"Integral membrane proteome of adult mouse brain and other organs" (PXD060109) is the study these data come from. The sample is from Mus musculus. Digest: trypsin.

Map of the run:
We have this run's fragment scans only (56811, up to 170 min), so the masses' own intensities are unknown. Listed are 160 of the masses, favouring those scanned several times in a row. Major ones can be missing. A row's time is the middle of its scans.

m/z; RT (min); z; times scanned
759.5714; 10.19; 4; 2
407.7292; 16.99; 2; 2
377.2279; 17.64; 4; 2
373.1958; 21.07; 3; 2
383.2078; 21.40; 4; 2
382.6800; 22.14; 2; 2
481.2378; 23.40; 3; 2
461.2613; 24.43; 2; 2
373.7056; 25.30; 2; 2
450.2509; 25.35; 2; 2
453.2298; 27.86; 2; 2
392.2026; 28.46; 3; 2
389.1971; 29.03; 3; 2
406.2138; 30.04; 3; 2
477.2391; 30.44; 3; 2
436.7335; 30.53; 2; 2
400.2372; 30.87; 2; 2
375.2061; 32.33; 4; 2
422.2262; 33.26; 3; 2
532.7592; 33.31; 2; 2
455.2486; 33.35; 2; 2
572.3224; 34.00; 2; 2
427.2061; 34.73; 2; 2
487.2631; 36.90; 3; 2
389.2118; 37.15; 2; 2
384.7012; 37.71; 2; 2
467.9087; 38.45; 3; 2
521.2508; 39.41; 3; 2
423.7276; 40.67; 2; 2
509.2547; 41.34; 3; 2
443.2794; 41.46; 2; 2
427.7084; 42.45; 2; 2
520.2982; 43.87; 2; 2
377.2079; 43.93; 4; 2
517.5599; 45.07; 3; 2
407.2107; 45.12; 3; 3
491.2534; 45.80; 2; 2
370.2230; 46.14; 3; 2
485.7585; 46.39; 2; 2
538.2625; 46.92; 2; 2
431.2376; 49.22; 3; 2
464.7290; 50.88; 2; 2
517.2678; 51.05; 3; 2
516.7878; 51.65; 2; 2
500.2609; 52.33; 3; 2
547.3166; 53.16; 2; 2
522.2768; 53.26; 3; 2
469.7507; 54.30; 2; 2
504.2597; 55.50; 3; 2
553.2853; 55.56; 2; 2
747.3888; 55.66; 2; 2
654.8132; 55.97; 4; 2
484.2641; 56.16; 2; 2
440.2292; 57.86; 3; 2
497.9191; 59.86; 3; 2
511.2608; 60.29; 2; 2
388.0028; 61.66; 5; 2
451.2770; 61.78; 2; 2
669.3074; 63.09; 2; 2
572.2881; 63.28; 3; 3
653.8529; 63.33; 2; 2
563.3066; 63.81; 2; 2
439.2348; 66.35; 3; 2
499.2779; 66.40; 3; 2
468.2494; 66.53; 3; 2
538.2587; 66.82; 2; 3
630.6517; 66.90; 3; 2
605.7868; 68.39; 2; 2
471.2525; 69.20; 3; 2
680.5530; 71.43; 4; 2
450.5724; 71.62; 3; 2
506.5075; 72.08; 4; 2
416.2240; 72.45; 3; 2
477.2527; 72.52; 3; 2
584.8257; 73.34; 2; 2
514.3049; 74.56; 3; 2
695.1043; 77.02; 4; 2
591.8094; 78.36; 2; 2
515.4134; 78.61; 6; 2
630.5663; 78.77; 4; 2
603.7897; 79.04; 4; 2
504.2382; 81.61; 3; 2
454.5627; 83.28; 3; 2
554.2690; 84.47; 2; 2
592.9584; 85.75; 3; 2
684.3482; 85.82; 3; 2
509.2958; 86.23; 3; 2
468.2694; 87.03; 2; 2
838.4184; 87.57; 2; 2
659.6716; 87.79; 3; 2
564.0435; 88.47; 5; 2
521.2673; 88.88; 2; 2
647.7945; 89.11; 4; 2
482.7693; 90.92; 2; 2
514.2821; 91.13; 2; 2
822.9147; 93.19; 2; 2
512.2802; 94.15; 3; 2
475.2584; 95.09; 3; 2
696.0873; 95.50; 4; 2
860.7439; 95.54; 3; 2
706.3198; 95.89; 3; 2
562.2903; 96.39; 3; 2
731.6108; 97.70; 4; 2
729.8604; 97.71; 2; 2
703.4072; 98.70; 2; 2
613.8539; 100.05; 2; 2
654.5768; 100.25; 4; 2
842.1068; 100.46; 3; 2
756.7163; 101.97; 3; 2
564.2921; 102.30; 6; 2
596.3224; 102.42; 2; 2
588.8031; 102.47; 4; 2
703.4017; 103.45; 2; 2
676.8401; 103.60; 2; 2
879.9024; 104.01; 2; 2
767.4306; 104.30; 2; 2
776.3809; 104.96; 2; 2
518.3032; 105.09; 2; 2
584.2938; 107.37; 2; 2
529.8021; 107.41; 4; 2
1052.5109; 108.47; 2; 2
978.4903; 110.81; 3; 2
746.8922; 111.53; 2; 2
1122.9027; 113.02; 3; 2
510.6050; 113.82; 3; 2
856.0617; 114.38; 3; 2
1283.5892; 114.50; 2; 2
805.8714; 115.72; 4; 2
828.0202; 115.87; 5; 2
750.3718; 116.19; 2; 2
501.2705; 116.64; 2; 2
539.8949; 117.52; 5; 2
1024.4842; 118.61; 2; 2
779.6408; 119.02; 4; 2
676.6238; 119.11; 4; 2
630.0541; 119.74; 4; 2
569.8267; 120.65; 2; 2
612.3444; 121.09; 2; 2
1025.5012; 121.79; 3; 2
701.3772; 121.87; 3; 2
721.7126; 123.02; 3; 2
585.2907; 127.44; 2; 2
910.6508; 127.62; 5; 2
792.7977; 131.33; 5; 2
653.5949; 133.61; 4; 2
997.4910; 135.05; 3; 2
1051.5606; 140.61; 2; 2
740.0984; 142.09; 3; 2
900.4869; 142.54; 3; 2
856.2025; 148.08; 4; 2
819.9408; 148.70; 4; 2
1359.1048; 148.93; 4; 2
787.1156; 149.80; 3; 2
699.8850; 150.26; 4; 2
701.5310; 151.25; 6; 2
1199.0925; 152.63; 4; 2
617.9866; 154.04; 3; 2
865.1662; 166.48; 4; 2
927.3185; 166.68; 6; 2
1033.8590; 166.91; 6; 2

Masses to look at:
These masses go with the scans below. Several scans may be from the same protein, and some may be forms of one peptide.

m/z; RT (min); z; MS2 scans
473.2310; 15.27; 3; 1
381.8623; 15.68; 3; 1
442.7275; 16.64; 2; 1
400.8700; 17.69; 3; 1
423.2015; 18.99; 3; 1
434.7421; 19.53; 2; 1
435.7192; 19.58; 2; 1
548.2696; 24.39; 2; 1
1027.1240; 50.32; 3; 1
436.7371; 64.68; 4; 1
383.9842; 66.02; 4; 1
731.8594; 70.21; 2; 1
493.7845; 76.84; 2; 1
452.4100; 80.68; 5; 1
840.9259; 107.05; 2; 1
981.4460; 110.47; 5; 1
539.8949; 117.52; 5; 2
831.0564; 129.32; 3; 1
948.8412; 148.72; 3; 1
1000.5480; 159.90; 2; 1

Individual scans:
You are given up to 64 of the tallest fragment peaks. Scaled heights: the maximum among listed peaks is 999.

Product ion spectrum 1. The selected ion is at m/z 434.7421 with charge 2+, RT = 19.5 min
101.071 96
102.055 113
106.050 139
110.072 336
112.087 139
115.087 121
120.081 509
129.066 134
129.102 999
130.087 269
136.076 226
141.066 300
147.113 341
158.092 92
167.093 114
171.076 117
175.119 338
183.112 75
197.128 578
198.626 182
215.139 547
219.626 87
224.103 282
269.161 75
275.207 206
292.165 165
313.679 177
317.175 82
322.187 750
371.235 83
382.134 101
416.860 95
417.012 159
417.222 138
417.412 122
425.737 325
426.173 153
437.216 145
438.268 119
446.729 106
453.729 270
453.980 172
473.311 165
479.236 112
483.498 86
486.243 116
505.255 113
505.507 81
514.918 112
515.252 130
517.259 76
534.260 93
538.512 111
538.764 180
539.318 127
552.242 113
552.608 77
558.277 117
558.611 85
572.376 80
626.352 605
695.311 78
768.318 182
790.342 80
Peaks accounted for: 147.113 y1 +K, 275.207 y2 +K, 438.268 y3 +Y, 539.318 y4 +T, 626.352 y5 +S, 313.679 y5++, 129.102 y1-H2O, 130.087 y1-NH3, 102.055 a1, 215.139 a2, 425.737 precursor-H2O++, 136.076 imm(Y)
Proposed peptide: EISTYKK
Confidence: 0.98

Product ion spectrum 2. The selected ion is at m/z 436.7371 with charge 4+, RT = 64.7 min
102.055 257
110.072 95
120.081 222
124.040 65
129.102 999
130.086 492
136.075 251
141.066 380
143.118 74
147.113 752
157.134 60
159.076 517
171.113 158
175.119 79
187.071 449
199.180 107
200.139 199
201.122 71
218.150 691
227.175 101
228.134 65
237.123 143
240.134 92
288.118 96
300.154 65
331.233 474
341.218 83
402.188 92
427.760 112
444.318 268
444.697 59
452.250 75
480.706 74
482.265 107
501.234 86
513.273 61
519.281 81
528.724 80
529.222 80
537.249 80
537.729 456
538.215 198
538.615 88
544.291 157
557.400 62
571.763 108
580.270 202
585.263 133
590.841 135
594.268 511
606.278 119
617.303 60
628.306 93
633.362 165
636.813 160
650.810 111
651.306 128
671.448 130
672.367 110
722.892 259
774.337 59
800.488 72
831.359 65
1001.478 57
Peaks accounted for: 147.113 y1 +K, 218.150 y2 +A, 331.233 y3 +I, 444.318 y4 +I, 557.400 y5 +I, 671.448 y6 +N, 800.488 y7 +E, 590.841 y10++ +KDH, 672.367 y11++ +Y, 722.892 y12++ +T, 482.265 y12+++, 544.291 y14+++ +GE, 171.113 b2 +LG, 300.154 b3 +E, 537.249 b9++, 594.268 b10++ +N, 650.810 b11++ +I, 129.102 y1-H2O, 130.086 y1-NH3, 200.139 y2-H2O, 201.122 y2-NH3, 585.263 b10-H2O++, 143.118 a2, 159.076 GE-CO internal, 187.071 GE internal, 199.180 II-CO internal, 227.175 II internal, 228.134 NI internal, 288.118 GET internal, 341.218 NII internal, 102.055 imm(E), 110.072 imm(H), 136.075 imm(Y), 651.306 b11++ isotope
Proposed peptide: LGETYKDHENIIIAK
Confidence: 0.99

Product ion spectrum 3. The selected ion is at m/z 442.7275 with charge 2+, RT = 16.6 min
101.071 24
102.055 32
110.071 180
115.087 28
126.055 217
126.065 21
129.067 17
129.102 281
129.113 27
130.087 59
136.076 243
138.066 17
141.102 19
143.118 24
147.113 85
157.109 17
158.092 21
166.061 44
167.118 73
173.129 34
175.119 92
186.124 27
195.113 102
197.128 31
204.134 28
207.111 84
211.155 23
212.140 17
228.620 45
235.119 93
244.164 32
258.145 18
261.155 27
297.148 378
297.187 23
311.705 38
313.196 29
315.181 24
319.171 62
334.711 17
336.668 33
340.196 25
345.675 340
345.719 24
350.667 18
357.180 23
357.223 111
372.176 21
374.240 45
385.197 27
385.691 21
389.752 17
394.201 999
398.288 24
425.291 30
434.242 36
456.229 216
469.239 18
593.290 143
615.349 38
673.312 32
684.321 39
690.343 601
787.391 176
Peaks accounted for: 175.119 y1 +R, 319.171 y3 +SG, 456.229 y4 +H, 228.620 y4++, 593.290 y5 +H, 297.148 y5++, 690.343 y6 +P, 345.675 y6++, 787.391 y7 +P, 394.201 y7++, 195.113 b2 +PP, 157.109 y1-H2O, 158.092 y1-NH3, 673.312 y6-NH3, 336.668 y6-H2O++, 385.197 y7-H2O++, 385.691 y7-NH3++, 167.118 a2, 235.119 PH internal, 372.176 PHH internal, 110.071 imm(H), 129.113 imm(R)
Proposed peptide: PPPHHSGR
Confidence: 0.99

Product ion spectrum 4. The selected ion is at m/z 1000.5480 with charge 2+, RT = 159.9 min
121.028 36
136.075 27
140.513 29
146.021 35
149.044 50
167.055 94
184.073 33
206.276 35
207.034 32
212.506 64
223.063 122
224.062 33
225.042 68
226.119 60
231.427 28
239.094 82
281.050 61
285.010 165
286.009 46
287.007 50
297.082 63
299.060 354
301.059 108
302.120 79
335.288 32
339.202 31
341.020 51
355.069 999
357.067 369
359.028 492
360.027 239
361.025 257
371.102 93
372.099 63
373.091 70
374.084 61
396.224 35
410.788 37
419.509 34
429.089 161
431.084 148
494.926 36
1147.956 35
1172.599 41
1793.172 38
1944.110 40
Peaks accounted for: nothing assigned
Proposed peptide: no reliable match

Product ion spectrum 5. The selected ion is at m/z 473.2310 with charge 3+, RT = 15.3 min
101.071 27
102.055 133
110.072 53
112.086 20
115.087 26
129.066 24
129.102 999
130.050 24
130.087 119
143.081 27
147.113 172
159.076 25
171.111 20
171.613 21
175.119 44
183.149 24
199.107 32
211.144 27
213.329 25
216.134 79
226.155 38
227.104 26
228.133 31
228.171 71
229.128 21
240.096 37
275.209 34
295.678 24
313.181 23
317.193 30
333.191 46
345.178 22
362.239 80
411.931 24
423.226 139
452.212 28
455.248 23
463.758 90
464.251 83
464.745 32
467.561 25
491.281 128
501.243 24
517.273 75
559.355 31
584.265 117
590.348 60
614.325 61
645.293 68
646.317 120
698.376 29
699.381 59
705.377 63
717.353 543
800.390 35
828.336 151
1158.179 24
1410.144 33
Peaks accounted for: 147.113 y1 +K, 275.209 y2 +K, 362.239 y3 +S, 491.281 y4 +E, 590.348 y5 +V, 295.678 y5++, 705.377 y6 +D, 645.293 y11++, 226.155 b2 +KP, 584.265 b5 +END, 828.336 b7 +ED, 129.102 y1-H2O, 130.087 y1-NH3, 452.212 b4-NH3, 467.561 precursor-NH3+++, 345.178 ESK internal, 102.055 imm(E)
Proposed peptide: KPENDEDVESKK
Confidence: 0.99

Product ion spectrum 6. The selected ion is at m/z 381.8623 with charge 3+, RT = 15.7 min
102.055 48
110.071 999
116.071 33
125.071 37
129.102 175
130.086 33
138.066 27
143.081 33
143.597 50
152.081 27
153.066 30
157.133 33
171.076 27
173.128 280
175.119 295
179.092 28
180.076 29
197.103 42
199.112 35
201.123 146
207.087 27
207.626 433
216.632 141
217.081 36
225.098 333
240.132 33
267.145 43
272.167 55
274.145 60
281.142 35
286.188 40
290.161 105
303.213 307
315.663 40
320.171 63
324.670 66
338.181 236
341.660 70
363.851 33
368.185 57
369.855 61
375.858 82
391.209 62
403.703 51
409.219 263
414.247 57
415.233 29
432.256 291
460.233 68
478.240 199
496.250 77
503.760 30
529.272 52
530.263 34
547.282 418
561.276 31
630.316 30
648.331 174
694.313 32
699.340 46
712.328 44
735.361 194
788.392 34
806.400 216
Peaks accounted for: 175.119 y1 +R, 303.213 y2 +K, 432.256 y3 +E, 216.632 y3++, 547.282 y4 +D, 274.145 y4++, 648.331 y5 +T, 324.670 y5++, 735.361 y6 +S, 368.185 y6++, 806.400 y7 +A, 403.703 y7++, 503.760 y9++ +SL, 225.098 b2 +HS, 338.181 b3 +L, 409.219 b4 +A, 496.250 b5 +S, 712.328 b7 +TD, 286.188 y2-NH3, 143.597 y2-NH3++, 414.247 y3-H2O, 415.233 y3-NH3, 207.626 y3-H2O++, 529.272 y4-H2O, 630.316 y5-H2O, 315.663 y5-H2O++, 788.392 y7-H2O, 207.087 b2-H2O, 320.171 b3-H2O, 391.209 b4-H2O, 478.240 b5-H2O, 694.313 b7-H2O, 197.103 a2, 375.858 precursor-H2O+++, 173.128 SL-CO internal, 201.123 SL internal, 217.081 TD internal, 102.055 imm(E), 110.071 imm(H)
Proposed peptide: HSLASTDEKR
Confidence: 0.99

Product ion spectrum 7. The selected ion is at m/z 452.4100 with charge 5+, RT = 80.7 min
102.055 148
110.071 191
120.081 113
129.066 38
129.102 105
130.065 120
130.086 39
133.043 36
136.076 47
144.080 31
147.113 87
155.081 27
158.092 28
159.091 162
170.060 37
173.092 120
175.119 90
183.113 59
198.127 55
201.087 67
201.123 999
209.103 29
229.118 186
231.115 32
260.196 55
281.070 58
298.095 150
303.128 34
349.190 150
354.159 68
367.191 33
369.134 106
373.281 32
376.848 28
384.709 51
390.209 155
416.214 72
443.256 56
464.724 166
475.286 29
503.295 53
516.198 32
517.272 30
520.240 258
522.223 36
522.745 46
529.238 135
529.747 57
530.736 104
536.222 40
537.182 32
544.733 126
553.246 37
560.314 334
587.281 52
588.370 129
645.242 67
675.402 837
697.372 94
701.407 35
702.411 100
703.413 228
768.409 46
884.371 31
Peaks accounted for: 175.119 y1 +R, 390.209 y4 +GGT, 503.295 y5 +I, 560.314 y6 +G, 697.372 y7 +H, 349.190 y7++, 768.409 y8 +A, 384.709 y8++, 464.724 y9++ +C(cam), 298.095 b2 +C(cam)H, 369.134 b3 +A, 516.198 b4 +F, 645.242 b5 +E, 544.733 b8++ +KEW, 158.092 y1-NH3, 520.240 y10-H2O++, 884.371 b7-H2O, 536.222 b8-NH3++, 133.043 a1, 102.055 imm(E), 110.071 imm(H), 120.081 imm(F), 159.091 imm(W)
Proposed peptide: C(cam)HAFEKEWIEC(cam)AHGIGGTR
Confidence: 0.99

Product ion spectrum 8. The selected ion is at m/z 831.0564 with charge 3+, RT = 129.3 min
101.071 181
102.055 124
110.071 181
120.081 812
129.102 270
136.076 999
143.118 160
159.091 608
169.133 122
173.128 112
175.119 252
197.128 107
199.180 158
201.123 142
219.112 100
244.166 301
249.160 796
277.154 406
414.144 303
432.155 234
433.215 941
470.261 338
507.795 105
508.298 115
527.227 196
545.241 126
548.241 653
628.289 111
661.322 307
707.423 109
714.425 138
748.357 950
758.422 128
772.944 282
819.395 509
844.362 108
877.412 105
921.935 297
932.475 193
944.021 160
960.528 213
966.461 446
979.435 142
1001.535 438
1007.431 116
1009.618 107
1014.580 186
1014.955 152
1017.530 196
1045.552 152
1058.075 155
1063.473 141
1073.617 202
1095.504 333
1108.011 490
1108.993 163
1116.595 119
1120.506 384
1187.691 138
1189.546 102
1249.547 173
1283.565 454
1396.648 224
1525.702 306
Peaks accounted for: 175.119 y1 +R, 433.215 y4 +GSN, 548.241 y5 +D, 661.322 y6 +L, 748.357 y7 +S, 819.395 y8 +A, 966.461 y9 +F, 1095.504 y10 +E, 921.935 y16++, 979.435 y17++ +D, 1014.955 y18++ +A, 1108.011 y19++ +W, 1189.546 y20++ +Y, 277.154 b2 +IY, 1120.506 b9, 1283.565 b10 +Y, 1396.648 b11 +I, 1525.702 b12 +E, 877.412 y15-H2O++, 249.160 a2, 173.128 SL-CO internal, 201.123 SL internal, 219.112 FA internal, 102.055 imm(E), 120.081 imm(F), 136.076 imm(Y), 159.091 imm(W)
Proposed peptide: IYWADAREDYIEFASLDGSNR
Confidence: 0.99

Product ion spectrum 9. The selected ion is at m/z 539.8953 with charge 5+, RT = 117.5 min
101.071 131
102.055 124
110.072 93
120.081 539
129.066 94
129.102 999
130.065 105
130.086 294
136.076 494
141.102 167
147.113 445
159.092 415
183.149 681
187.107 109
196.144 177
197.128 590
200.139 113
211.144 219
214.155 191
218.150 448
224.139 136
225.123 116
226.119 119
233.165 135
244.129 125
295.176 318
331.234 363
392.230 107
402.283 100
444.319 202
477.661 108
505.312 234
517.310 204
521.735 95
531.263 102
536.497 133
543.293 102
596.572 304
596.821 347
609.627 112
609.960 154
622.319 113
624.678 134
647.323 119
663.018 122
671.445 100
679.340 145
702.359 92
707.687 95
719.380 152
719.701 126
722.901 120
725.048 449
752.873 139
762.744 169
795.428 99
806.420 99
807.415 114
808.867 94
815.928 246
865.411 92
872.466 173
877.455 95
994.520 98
Compared with scan 2, the neutral mass is about 951.52 Da heavier. Shared peaks include that scan's y1, y2, y3, y4, y6 and y12++.
Peaks accounted for: 147.113 y1 +K, 218.150 y2 +A, 331.234 y3 +I, 444.319 y4 +I, 671.445 y6 +NI, 722.901 y12++, 815.928 y14++ +GE, 872.466 y15++ +L, 624.678 y16+++ +K, 663.018 y17+++ +D, 725.048 y18+++ +W, 762.744 y19+++ +I, 129.102 y1-H2O, 130.086 y1-NH3, 200.139 y2-H2O, 224.139 b2-H2O, 225.123 b2-NH3, 295.176 b3-H2O, 392.230 b4-H2O, 505.312 b5-H2O, 806.420 b7-H2O, 101.071 a1, 214.155 a2, 183.149 PI-CO internal, 211.144 PI internal, 244.129 DK internal, 543.293 IWDK internal, 102.055 imm(E), 110.072 imm(H), 136.076 imm(Y), 159.092 imm(W)
Proposed peptide: QLAPIWDKLGETYKDHENIIIAK
Confidence: 0.99

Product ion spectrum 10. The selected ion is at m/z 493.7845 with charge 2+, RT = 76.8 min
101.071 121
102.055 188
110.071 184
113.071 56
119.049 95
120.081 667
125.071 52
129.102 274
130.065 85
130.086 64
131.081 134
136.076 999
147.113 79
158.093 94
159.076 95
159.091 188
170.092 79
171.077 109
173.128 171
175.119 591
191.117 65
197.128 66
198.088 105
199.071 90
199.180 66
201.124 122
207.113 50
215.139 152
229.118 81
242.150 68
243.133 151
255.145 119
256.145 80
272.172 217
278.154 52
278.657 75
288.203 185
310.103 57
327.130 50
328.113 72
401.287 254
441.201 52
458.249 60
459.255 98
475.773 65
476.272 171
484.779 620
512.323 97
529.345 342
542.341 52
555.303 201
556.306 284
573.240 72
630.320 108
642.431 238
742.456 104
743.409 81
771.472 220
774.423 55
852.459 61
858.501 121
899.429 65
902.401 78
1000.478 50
Peaks accounted for: 175.119 y1 +R, 288.203 y2 +L, 401.287 y3 +L, 529.345 y4 +Q, 642.431 y5 +L, 771.472 y6 +E, 858.501 y7 +S, 158.093 y1-NH3, 512.323 y4-NH3, 198.088 b2-H2O, 199.071 b2-NH3, 327.130 b3-H2O, 328.113 b3-NH3, 441.201 b4-NH3, 101.071 a1, 484.779 precursor-H2O++, 102.055 imm(E)
Proposed peptide: QSELQLLR
Confidence: 0.99

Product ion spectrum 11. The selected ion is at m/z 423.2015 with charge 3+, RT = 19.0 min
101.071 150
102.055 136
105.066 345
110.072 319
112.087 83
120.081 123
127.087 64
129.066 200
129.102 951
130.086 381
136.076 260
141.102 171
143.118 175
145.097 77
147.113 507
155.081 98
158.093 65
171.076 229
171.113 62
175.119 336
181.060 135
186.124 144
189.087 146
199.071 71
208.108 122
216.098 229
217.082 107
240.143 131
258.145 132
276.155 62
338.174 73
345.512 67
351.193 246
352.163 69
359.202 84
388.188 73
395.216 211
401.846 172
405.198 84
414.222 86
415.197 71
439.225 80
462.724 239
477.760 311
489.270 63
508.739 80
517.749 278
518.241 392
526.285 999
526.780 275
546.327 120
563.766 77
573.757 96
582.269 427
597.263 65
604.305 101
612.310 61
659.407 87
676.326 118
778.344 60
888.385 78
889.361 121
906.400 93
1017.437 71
Peaks accounted for: 147.113 y1 +K, 276.155 y2 +E, 462.724 y7++, 216.098 b2 +SQ, 415.197 b4 +QA, 129.102 y1-H2O, 130.086 y1-NH3, 258.145 y2-H2O, 517.749 y8-H2O++, 518.241 y8-NH3++, 582.269 y9-NH3++, 199.071 b2-NH3, 101.071 imm(Q), 102.055 imm(E), 112.087 imm(R-NH3), 136.076 imm(Y)
Proposed peptide: SQQAEREYEK
Confidence: 0.99

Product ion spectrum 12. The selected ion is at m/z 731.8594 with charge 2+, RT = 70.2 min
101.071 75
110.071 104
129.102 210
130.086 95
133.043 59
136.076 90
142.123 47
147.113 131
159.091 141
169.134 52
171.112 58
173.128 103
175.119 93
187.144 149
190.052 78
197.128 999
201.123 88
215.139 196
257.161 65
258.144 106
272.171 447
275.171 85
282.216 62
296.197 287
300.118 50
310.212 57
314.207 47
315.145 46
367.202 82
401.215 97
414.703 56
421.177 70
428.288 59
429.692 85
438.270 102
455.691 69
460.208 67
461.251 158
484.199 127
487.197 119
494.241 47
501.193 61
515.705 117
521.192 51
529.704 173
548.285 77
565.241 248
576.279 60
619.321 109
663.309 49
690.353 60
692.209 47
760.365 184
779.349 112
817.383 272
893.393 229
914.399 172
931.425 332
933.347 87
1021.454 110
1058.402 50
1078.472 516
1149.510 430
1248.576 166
Peaks accounted for: 175.119 y1 +R, 272.171 y2 +P, 401.215 y3 +E, 548.285 y4 +F, 619.321 y5 +A, 779.349 y6 +C(cam), 893.393 y7 +N, 1021.454 y8 +Q, 1078.472 y9 +G, 1149.510 y10 +A, 1248.576 y11 +V, 215.139 b2 +IT, 314.207 b3 +V, 197.128 b2-H2O, 296.197 b3-H2O, 187.144 a2, 171.112 VA internal, 173.128 TV-CO internal, 201.123 TV internal, 101.071 imm(Q), 133.043 imm(C(cam))
Proposed peptide: ITVAGQNC(cam)AFEPR
Confidence: 0.99

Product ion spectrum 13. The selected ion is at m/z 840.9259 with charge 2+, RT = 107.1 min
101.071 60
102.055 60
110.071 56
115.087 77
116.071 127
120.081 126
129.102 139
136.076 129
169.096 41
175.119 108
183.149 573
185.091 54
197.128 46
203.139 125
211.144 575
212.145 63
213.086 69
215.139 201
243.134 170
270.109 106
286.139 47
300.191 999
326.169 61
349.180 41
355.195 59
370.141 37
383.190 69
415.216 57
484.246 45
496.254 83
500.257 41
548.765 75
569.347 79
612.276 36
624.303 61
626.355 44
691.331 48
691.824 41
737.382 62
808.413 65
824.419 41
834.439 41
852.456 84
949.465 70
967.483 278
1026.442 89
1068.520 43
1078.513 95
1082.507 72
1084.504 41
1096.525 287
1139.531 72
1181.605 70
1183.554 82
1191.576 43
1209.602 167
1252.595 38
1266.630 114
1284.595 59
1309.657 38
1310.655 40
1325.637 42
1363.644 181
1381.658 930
Peaks accounted for: 203.139 y2 +LA, 300.191 y3 +P, 415.216 y4 +D, 1325.637 y13, 243.134 b2 +EL, 626.355 b6, 852.456 b8 +PE, 967.483 b9 +D, 484.246 b9++, 1096.525 b10 +E, 548.765 b10++, 1209.602 b11 +I, 1266.630 b12 +G, 1381.658 b13 +D, 691.331 b13++, 834.439 b8-H2O, 949.465 b9-H2O, 1078.513 b10-H2O, 1363.644 b13-H2O, 102.055 a1, 215.139 a2, 183.149 PL-CO internal, 185.091 DP-CO internal, 211.144 PL internal, 213.086 DP internal, 270.109 GDP internal, 286.139 IGD internal, 326.169 DPL internal, 383.190 IGDP internal
Proposed peptide: ELLGRGPEDEIGDPLA
Confidence: 0.99

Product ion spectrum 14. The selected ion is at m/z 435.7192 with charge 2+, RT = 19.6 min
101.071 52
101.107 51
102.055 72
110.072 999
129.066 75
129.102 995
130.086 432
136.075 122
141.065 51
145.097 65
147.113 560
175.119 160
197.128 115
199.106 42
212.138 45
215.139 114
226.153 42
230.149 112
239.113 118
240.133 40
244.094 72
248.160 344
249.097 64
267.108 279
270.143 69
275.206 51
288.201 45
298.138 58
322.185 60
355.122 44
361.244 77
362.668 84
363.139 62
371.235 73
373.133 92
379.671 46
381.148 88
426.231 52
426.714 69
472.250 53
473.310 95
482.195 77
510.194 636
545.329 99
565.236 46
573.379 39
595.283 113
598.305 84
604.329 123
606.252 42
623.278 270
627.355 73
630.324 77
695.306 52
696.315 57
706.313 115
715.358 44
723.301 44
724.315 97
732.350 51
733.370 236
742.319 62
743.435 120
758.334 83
Peaks accounted for: 147.113 y1 +K, 248.160 y2 +T, 361.244 y3 +L, 627.355 y5 +HE, 244.094 b2 +QD, 381.148 b3 +H, 510.194 b4 +E, 623.278 b5 +L, 724.315 b6 +T, 362.668 b6++, 129.102 y1-H2O, 130.086 y1-NH3, 230.149 y2-H2O, 363.139 b3-H2O, 606.252 b5-NH3, 706.313 b6-H2O, 101.071 a1, 595.283 a5, 426.714 precursor-H2O++, 197.128 LT-H2O internal, 215.139 LT internal, 239.113 HE-CO internal, 249.097 HE-H2O internal, 267.108 HE internal, 101.107 imm(K), 102.055 imm(E), 110.072 imm(H)
Proposed peptide: QDHELTK
Confidence: 0.70
Other contenders: another sequence or form (0.30)

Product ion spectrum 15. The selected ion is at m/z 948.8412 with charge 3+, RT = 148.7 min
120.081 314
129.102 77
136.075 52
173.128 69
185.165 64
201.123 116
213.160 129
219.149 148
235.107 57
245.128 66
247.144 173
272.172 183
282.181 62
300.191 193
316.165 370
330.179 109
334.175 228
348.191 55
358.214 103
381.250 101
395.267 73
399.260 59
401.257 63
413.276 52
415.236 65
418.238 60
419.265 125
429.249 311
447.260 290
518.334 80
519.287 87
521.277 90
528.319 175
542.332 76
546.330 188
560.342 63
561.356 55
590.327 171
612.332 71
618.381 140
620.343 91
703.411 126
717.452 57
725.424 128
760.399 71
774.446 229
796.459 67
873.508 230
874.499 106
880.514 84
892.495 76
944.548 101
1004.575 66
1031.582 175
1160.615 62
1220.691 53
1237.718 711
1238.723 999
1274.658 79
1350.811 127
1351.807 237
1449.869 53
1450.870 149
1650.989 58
Peaks accounted for: 418.238 y4, 519.287 y5 +T, 590.327 y6 +A, 703.411 y7 +L, 774.446 y8 +A, 873.508 y9 +V, 944.548 y10 +A, 1031.582 y11 +S, 1160.615 y12 +E, 1274.658 y13 +N, 612.332 b6, 725.424 b7 +L, 330.179 y3-NH3, 120.081 imm(F)
Proposed peptide: IAAQDLLLAVATDFQNESAVALATAATR
Confidence: 0.90
Likely interfering peptide: VFSIVIPFLYVGTLISK (2+), giving 247.144 b2, 334.175 b3, 447.260 b4, 546.330 b5, 561.356 y5, 618.381 y6, 717.452 y7, 880.514 y8, 1237.718 y11, 1449.869 y13

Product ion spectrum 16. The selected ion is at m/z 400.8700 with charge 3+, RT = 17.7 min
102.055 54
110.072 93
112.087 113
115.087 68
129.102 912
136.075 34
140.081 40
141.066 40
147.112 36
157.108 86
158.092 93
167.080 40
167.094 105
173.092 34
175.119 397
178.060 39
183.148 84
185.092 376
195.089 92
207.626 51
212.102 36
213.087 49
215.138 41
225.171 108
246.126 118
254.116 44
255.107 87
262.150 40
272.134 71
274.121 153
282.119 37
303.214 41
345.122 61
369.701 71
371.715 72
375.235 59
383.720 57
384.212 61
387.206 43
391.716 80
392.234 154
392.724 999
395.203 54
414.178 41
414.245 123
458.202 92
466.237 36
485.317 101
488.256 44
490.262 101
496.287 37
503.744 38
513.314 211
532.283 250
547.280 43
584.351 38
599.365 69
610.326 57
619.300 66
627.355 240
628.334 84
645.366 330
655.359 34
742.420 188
Against scan 6, the neutral mass is about 57.02 Da heavier. Recurring here: scan 6's y1, y2 and y4. Moved by the same mass: scan 6's b2 to 282.119, b3 to 395.203, b4 to 466.237.
Peaks accounted for: 175.119 y1 +R, 303.214 y2 +K, 547.280 y4 +DE, 282.119 b2 +H(cam)S, 395.203 b3 +L, 466.237 b4 +A, 157.108 y1-H2O, 158.092 y1-NH3, 414.245 y3-H2O, 207.626 y3-H2O++, 167.094 a1, 102.055 imm(E), 110.072 imm(H), 112.087 imm(R-NH3)
Proposed peptide: H(cam)SLASTDEKR
Confidence: 0.80
Other contenders: (cam)-HSLASTDEKR (0.10)
Localization is not certain.

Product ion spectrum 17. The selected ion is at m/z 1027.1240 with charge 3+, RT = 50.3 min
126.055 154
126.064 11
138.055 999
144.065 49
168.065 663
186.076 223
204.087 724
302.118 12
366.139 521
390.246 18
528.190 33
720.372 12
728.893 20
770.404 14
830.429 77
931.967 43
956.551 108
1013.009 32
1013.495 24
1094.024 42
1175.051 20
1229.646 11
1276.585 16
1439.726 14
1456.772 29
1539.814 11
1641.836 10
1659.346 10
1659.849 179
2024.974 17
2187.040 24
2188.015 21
Peaks accounted for: 390.246 y3 +SKR, 956.551 y9, 1229.646 y12 +GTD, 138.055 HexNAc fragment oxonium, 144.065 HexNAc fragment oxonium, 168.065 HexNAc-2H2O oxonium, 186.076 HexNAc-H2O oxonium, 204.087 HexNAc oxonium, 366.139 HexHexNAc oxonium, 528.190 Hex2HexNAc oxonium, 728.893 Y0++, 830.429 Y1++, 931.967 Y2++, 1013.009 Y3++, 1094.024 Y4++, 1175.051 Y5++, 1456.772 Y0, 1659.849 Y1, 2024.974 Y3, 2187.040 Y4
Proposed peptide: LN(HexNAc4Hex5)GTDPIVAADSKR
Confidence: 0.90

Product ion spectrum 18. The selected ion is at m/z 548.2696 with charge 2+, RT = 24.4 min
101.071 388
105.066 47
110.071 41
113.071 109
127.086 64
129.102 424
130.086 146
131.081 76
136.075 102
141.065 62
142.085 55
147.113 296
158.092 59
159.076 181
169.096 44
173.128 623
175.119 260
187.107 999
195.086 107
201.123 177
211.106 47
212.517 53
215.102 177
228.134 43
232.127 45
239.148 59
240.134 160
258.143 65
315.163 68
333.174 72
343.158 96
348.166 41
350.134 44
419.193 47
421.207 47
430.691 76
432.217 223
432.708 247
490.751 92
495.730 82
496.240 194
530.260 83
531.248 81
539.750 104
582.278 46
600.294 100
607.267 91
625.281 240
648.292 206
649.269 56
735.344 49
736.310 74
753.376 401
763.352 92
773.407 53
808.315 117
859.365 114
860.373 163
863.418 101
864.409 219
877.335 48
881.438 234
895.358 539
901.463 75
Peaks accounted for: 147.113 y1 +K, 187.107 b2 +SV, 432.217 b5 +TSG, 648.292 b7 +ES, 129.102 y1-H2O, 130.086 y1-NH3, 496.240 y10-NH3++, 169.096 b2-H2O, 539.750 precursor-NH3++
Proposed peptide: SVTSGESGPFK
Confidence: 0.40
Other contenders: GTSTPEYNVK (0.10); another sequence or form (0.50)
The fragments do not clearly separate these candidates.

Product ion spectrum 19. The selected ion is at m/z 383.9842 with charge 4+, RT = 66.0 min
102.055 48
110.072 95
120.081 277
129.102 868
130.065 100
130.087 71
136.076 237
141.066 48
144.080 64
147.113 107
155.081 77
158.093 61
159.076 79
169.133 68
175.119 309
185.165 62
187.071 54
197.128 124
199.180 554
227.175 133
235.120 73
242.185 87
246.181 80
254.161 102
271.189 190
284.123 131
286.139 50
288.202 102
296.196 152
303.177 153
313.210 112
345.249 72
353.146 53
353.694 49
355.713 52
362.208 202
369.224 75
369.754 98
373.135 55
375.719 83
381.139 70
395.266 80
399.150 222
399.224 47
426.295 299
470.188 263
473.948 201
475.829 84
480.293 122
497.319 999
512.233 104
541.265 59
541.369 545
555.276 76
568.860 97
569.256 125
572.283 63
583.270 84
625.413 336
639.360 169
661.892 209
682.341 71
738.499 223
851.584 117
Peaks accounted for: 147.113 y1 +K, 497.319 y4 +PRP, 625.413 y5 +K, 313.210 y5++, 738.499 y6 +L, 369.754 y6++, 851.584 y7 +L, 426.295 y7++, 475.829 y8++ +V, 568.860 y10++ +DA, 661.892 y12++ +GE, 473.948 y13+++ +P, 355.713 y13++++, 512.233 b5, 583.270 b6 +A, 682.341 b7 +V, 129.102 y1-H2O, 130.087 y1-NH3, 480.293 y4-NH3, 555.276 a6, 284.123 PGE internal, 286.139 DAV internal, 373.135 GEDA internal, 399.150 PGED internal, 399.224 DAVL internal, 470.188 PGEDA internal, 569.256 PGEDAV internal, 102.055 imm(E)
Proposed peptide: IPGEDAVLLKPRPK
Confidence: 0.99

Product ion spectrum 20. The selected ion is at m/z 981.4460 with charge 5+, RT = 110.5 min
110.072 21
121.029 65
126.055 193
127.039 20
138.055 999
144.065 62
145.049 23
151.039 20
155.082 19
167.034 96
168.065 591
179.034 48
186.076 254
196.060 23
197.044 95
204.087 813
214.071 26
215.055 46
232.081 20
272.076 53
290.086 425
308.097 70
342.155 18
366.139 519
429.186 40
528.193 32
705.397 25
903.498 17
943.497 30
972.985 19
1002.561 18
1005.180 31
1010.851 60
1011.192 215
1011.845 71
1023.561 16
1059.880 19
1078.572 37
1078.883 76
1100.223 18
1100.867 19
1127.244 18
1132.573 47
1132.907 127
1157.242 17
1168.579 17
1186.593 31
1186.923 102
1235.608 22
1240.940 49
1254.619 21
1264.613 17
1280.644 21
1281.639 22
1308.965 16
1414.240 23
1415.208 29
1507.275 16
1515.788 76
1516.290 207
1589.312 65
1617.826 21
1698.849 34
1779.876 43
Peaks accounted for: nothing assigned
Proposed peptide: no reliable match

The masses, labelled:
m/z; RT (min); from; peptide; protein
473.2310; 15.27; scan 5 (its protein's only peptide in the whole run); KPENDEDVESKK; Slc39a6 (rests on one peptide)
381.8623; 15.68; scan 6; HSLASTDEKR; Lrp1
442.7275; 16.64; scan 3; PPPHHSGR; Ndufs5
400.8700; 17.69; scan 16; H(cam)SLASTDEKR (site uncertain); Lrp1
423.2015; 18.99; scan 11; SQQAEREYEK; Plxnb2
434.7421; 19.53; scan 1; EISTYKK; Plxnb2
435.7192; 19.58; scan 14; QDHELTK (uncertain); -
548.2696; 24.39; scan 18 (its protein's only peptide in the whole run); SVTSGESGPFK (only a guess); Ercc6, if the peptide is right (rests on one peptide)
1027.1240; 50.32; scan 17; LN(HexNAc4Hex5)GTDPIVAADSKR; Lrp1
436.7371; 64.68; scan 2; LGETYKDHENIIIAK; P4hb
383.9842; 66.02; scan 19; IPGEDAVLLKPRPK; Abcc3
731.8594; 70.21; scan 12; ITVAGQNC(cam)AFEPR; Plxnb2
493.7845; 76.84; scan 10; QSELQLLR; Abcc3
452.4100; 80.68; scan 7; C(cam)HAFEKEWIEC(cam)AHGIGGTR; Ndufs5
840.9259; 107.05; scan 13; ELLGRGPEDEIGDPLA; Lrp1
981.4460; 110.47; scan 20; no label; -
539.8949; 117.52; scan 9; QLAPIWDKLGETYKDHENIIIAK; P4hb
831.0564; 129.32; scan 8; IYWADAREDYIEFASLDGSNR; Lrp1
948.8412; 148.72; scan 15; IAAQDLLLAVATDFQNESAVALATAATR; Ipo9
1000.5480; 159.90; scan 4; no label; -

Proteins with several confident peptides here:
- Scans 1, 11 and 12: 3 peptides of Plexin-B2 (Plxnb2, B2RXS4). These scans cover residues 841-853, 1228-1237 and 1748-1754 of its 1842 residues.
- Scans 2 and 9: 2 peptides of Protein disulfide-isomerase (P4hb, P09103). These scans cover residues 404-426 of its 509 residues.
- Scans 3 and 7: 2 peptides of NADH dehydrogenase [ubiquinone] iron-sulfur protein 5 (Ndufs5, Q99LY9). These scans cover residues 33-51 and 94-101 of its 106 residues.
- Scans 6, 8, 13, 16 and 17: 4 peptides of Prolow-density lipoprotein receptor-related protein 1 (Lrp1, Q91ZX7). These scans cover residues 3204-3224, 4075-4088 and 4520-4545 of its 4545 residues.
- Scans 10 and 19: 2 peptides of ATP-binding cassette sub-family C member 3 (Abcc3, B2RX12). These scans cover residues 279-292 and 518-525 of its 1523 residues.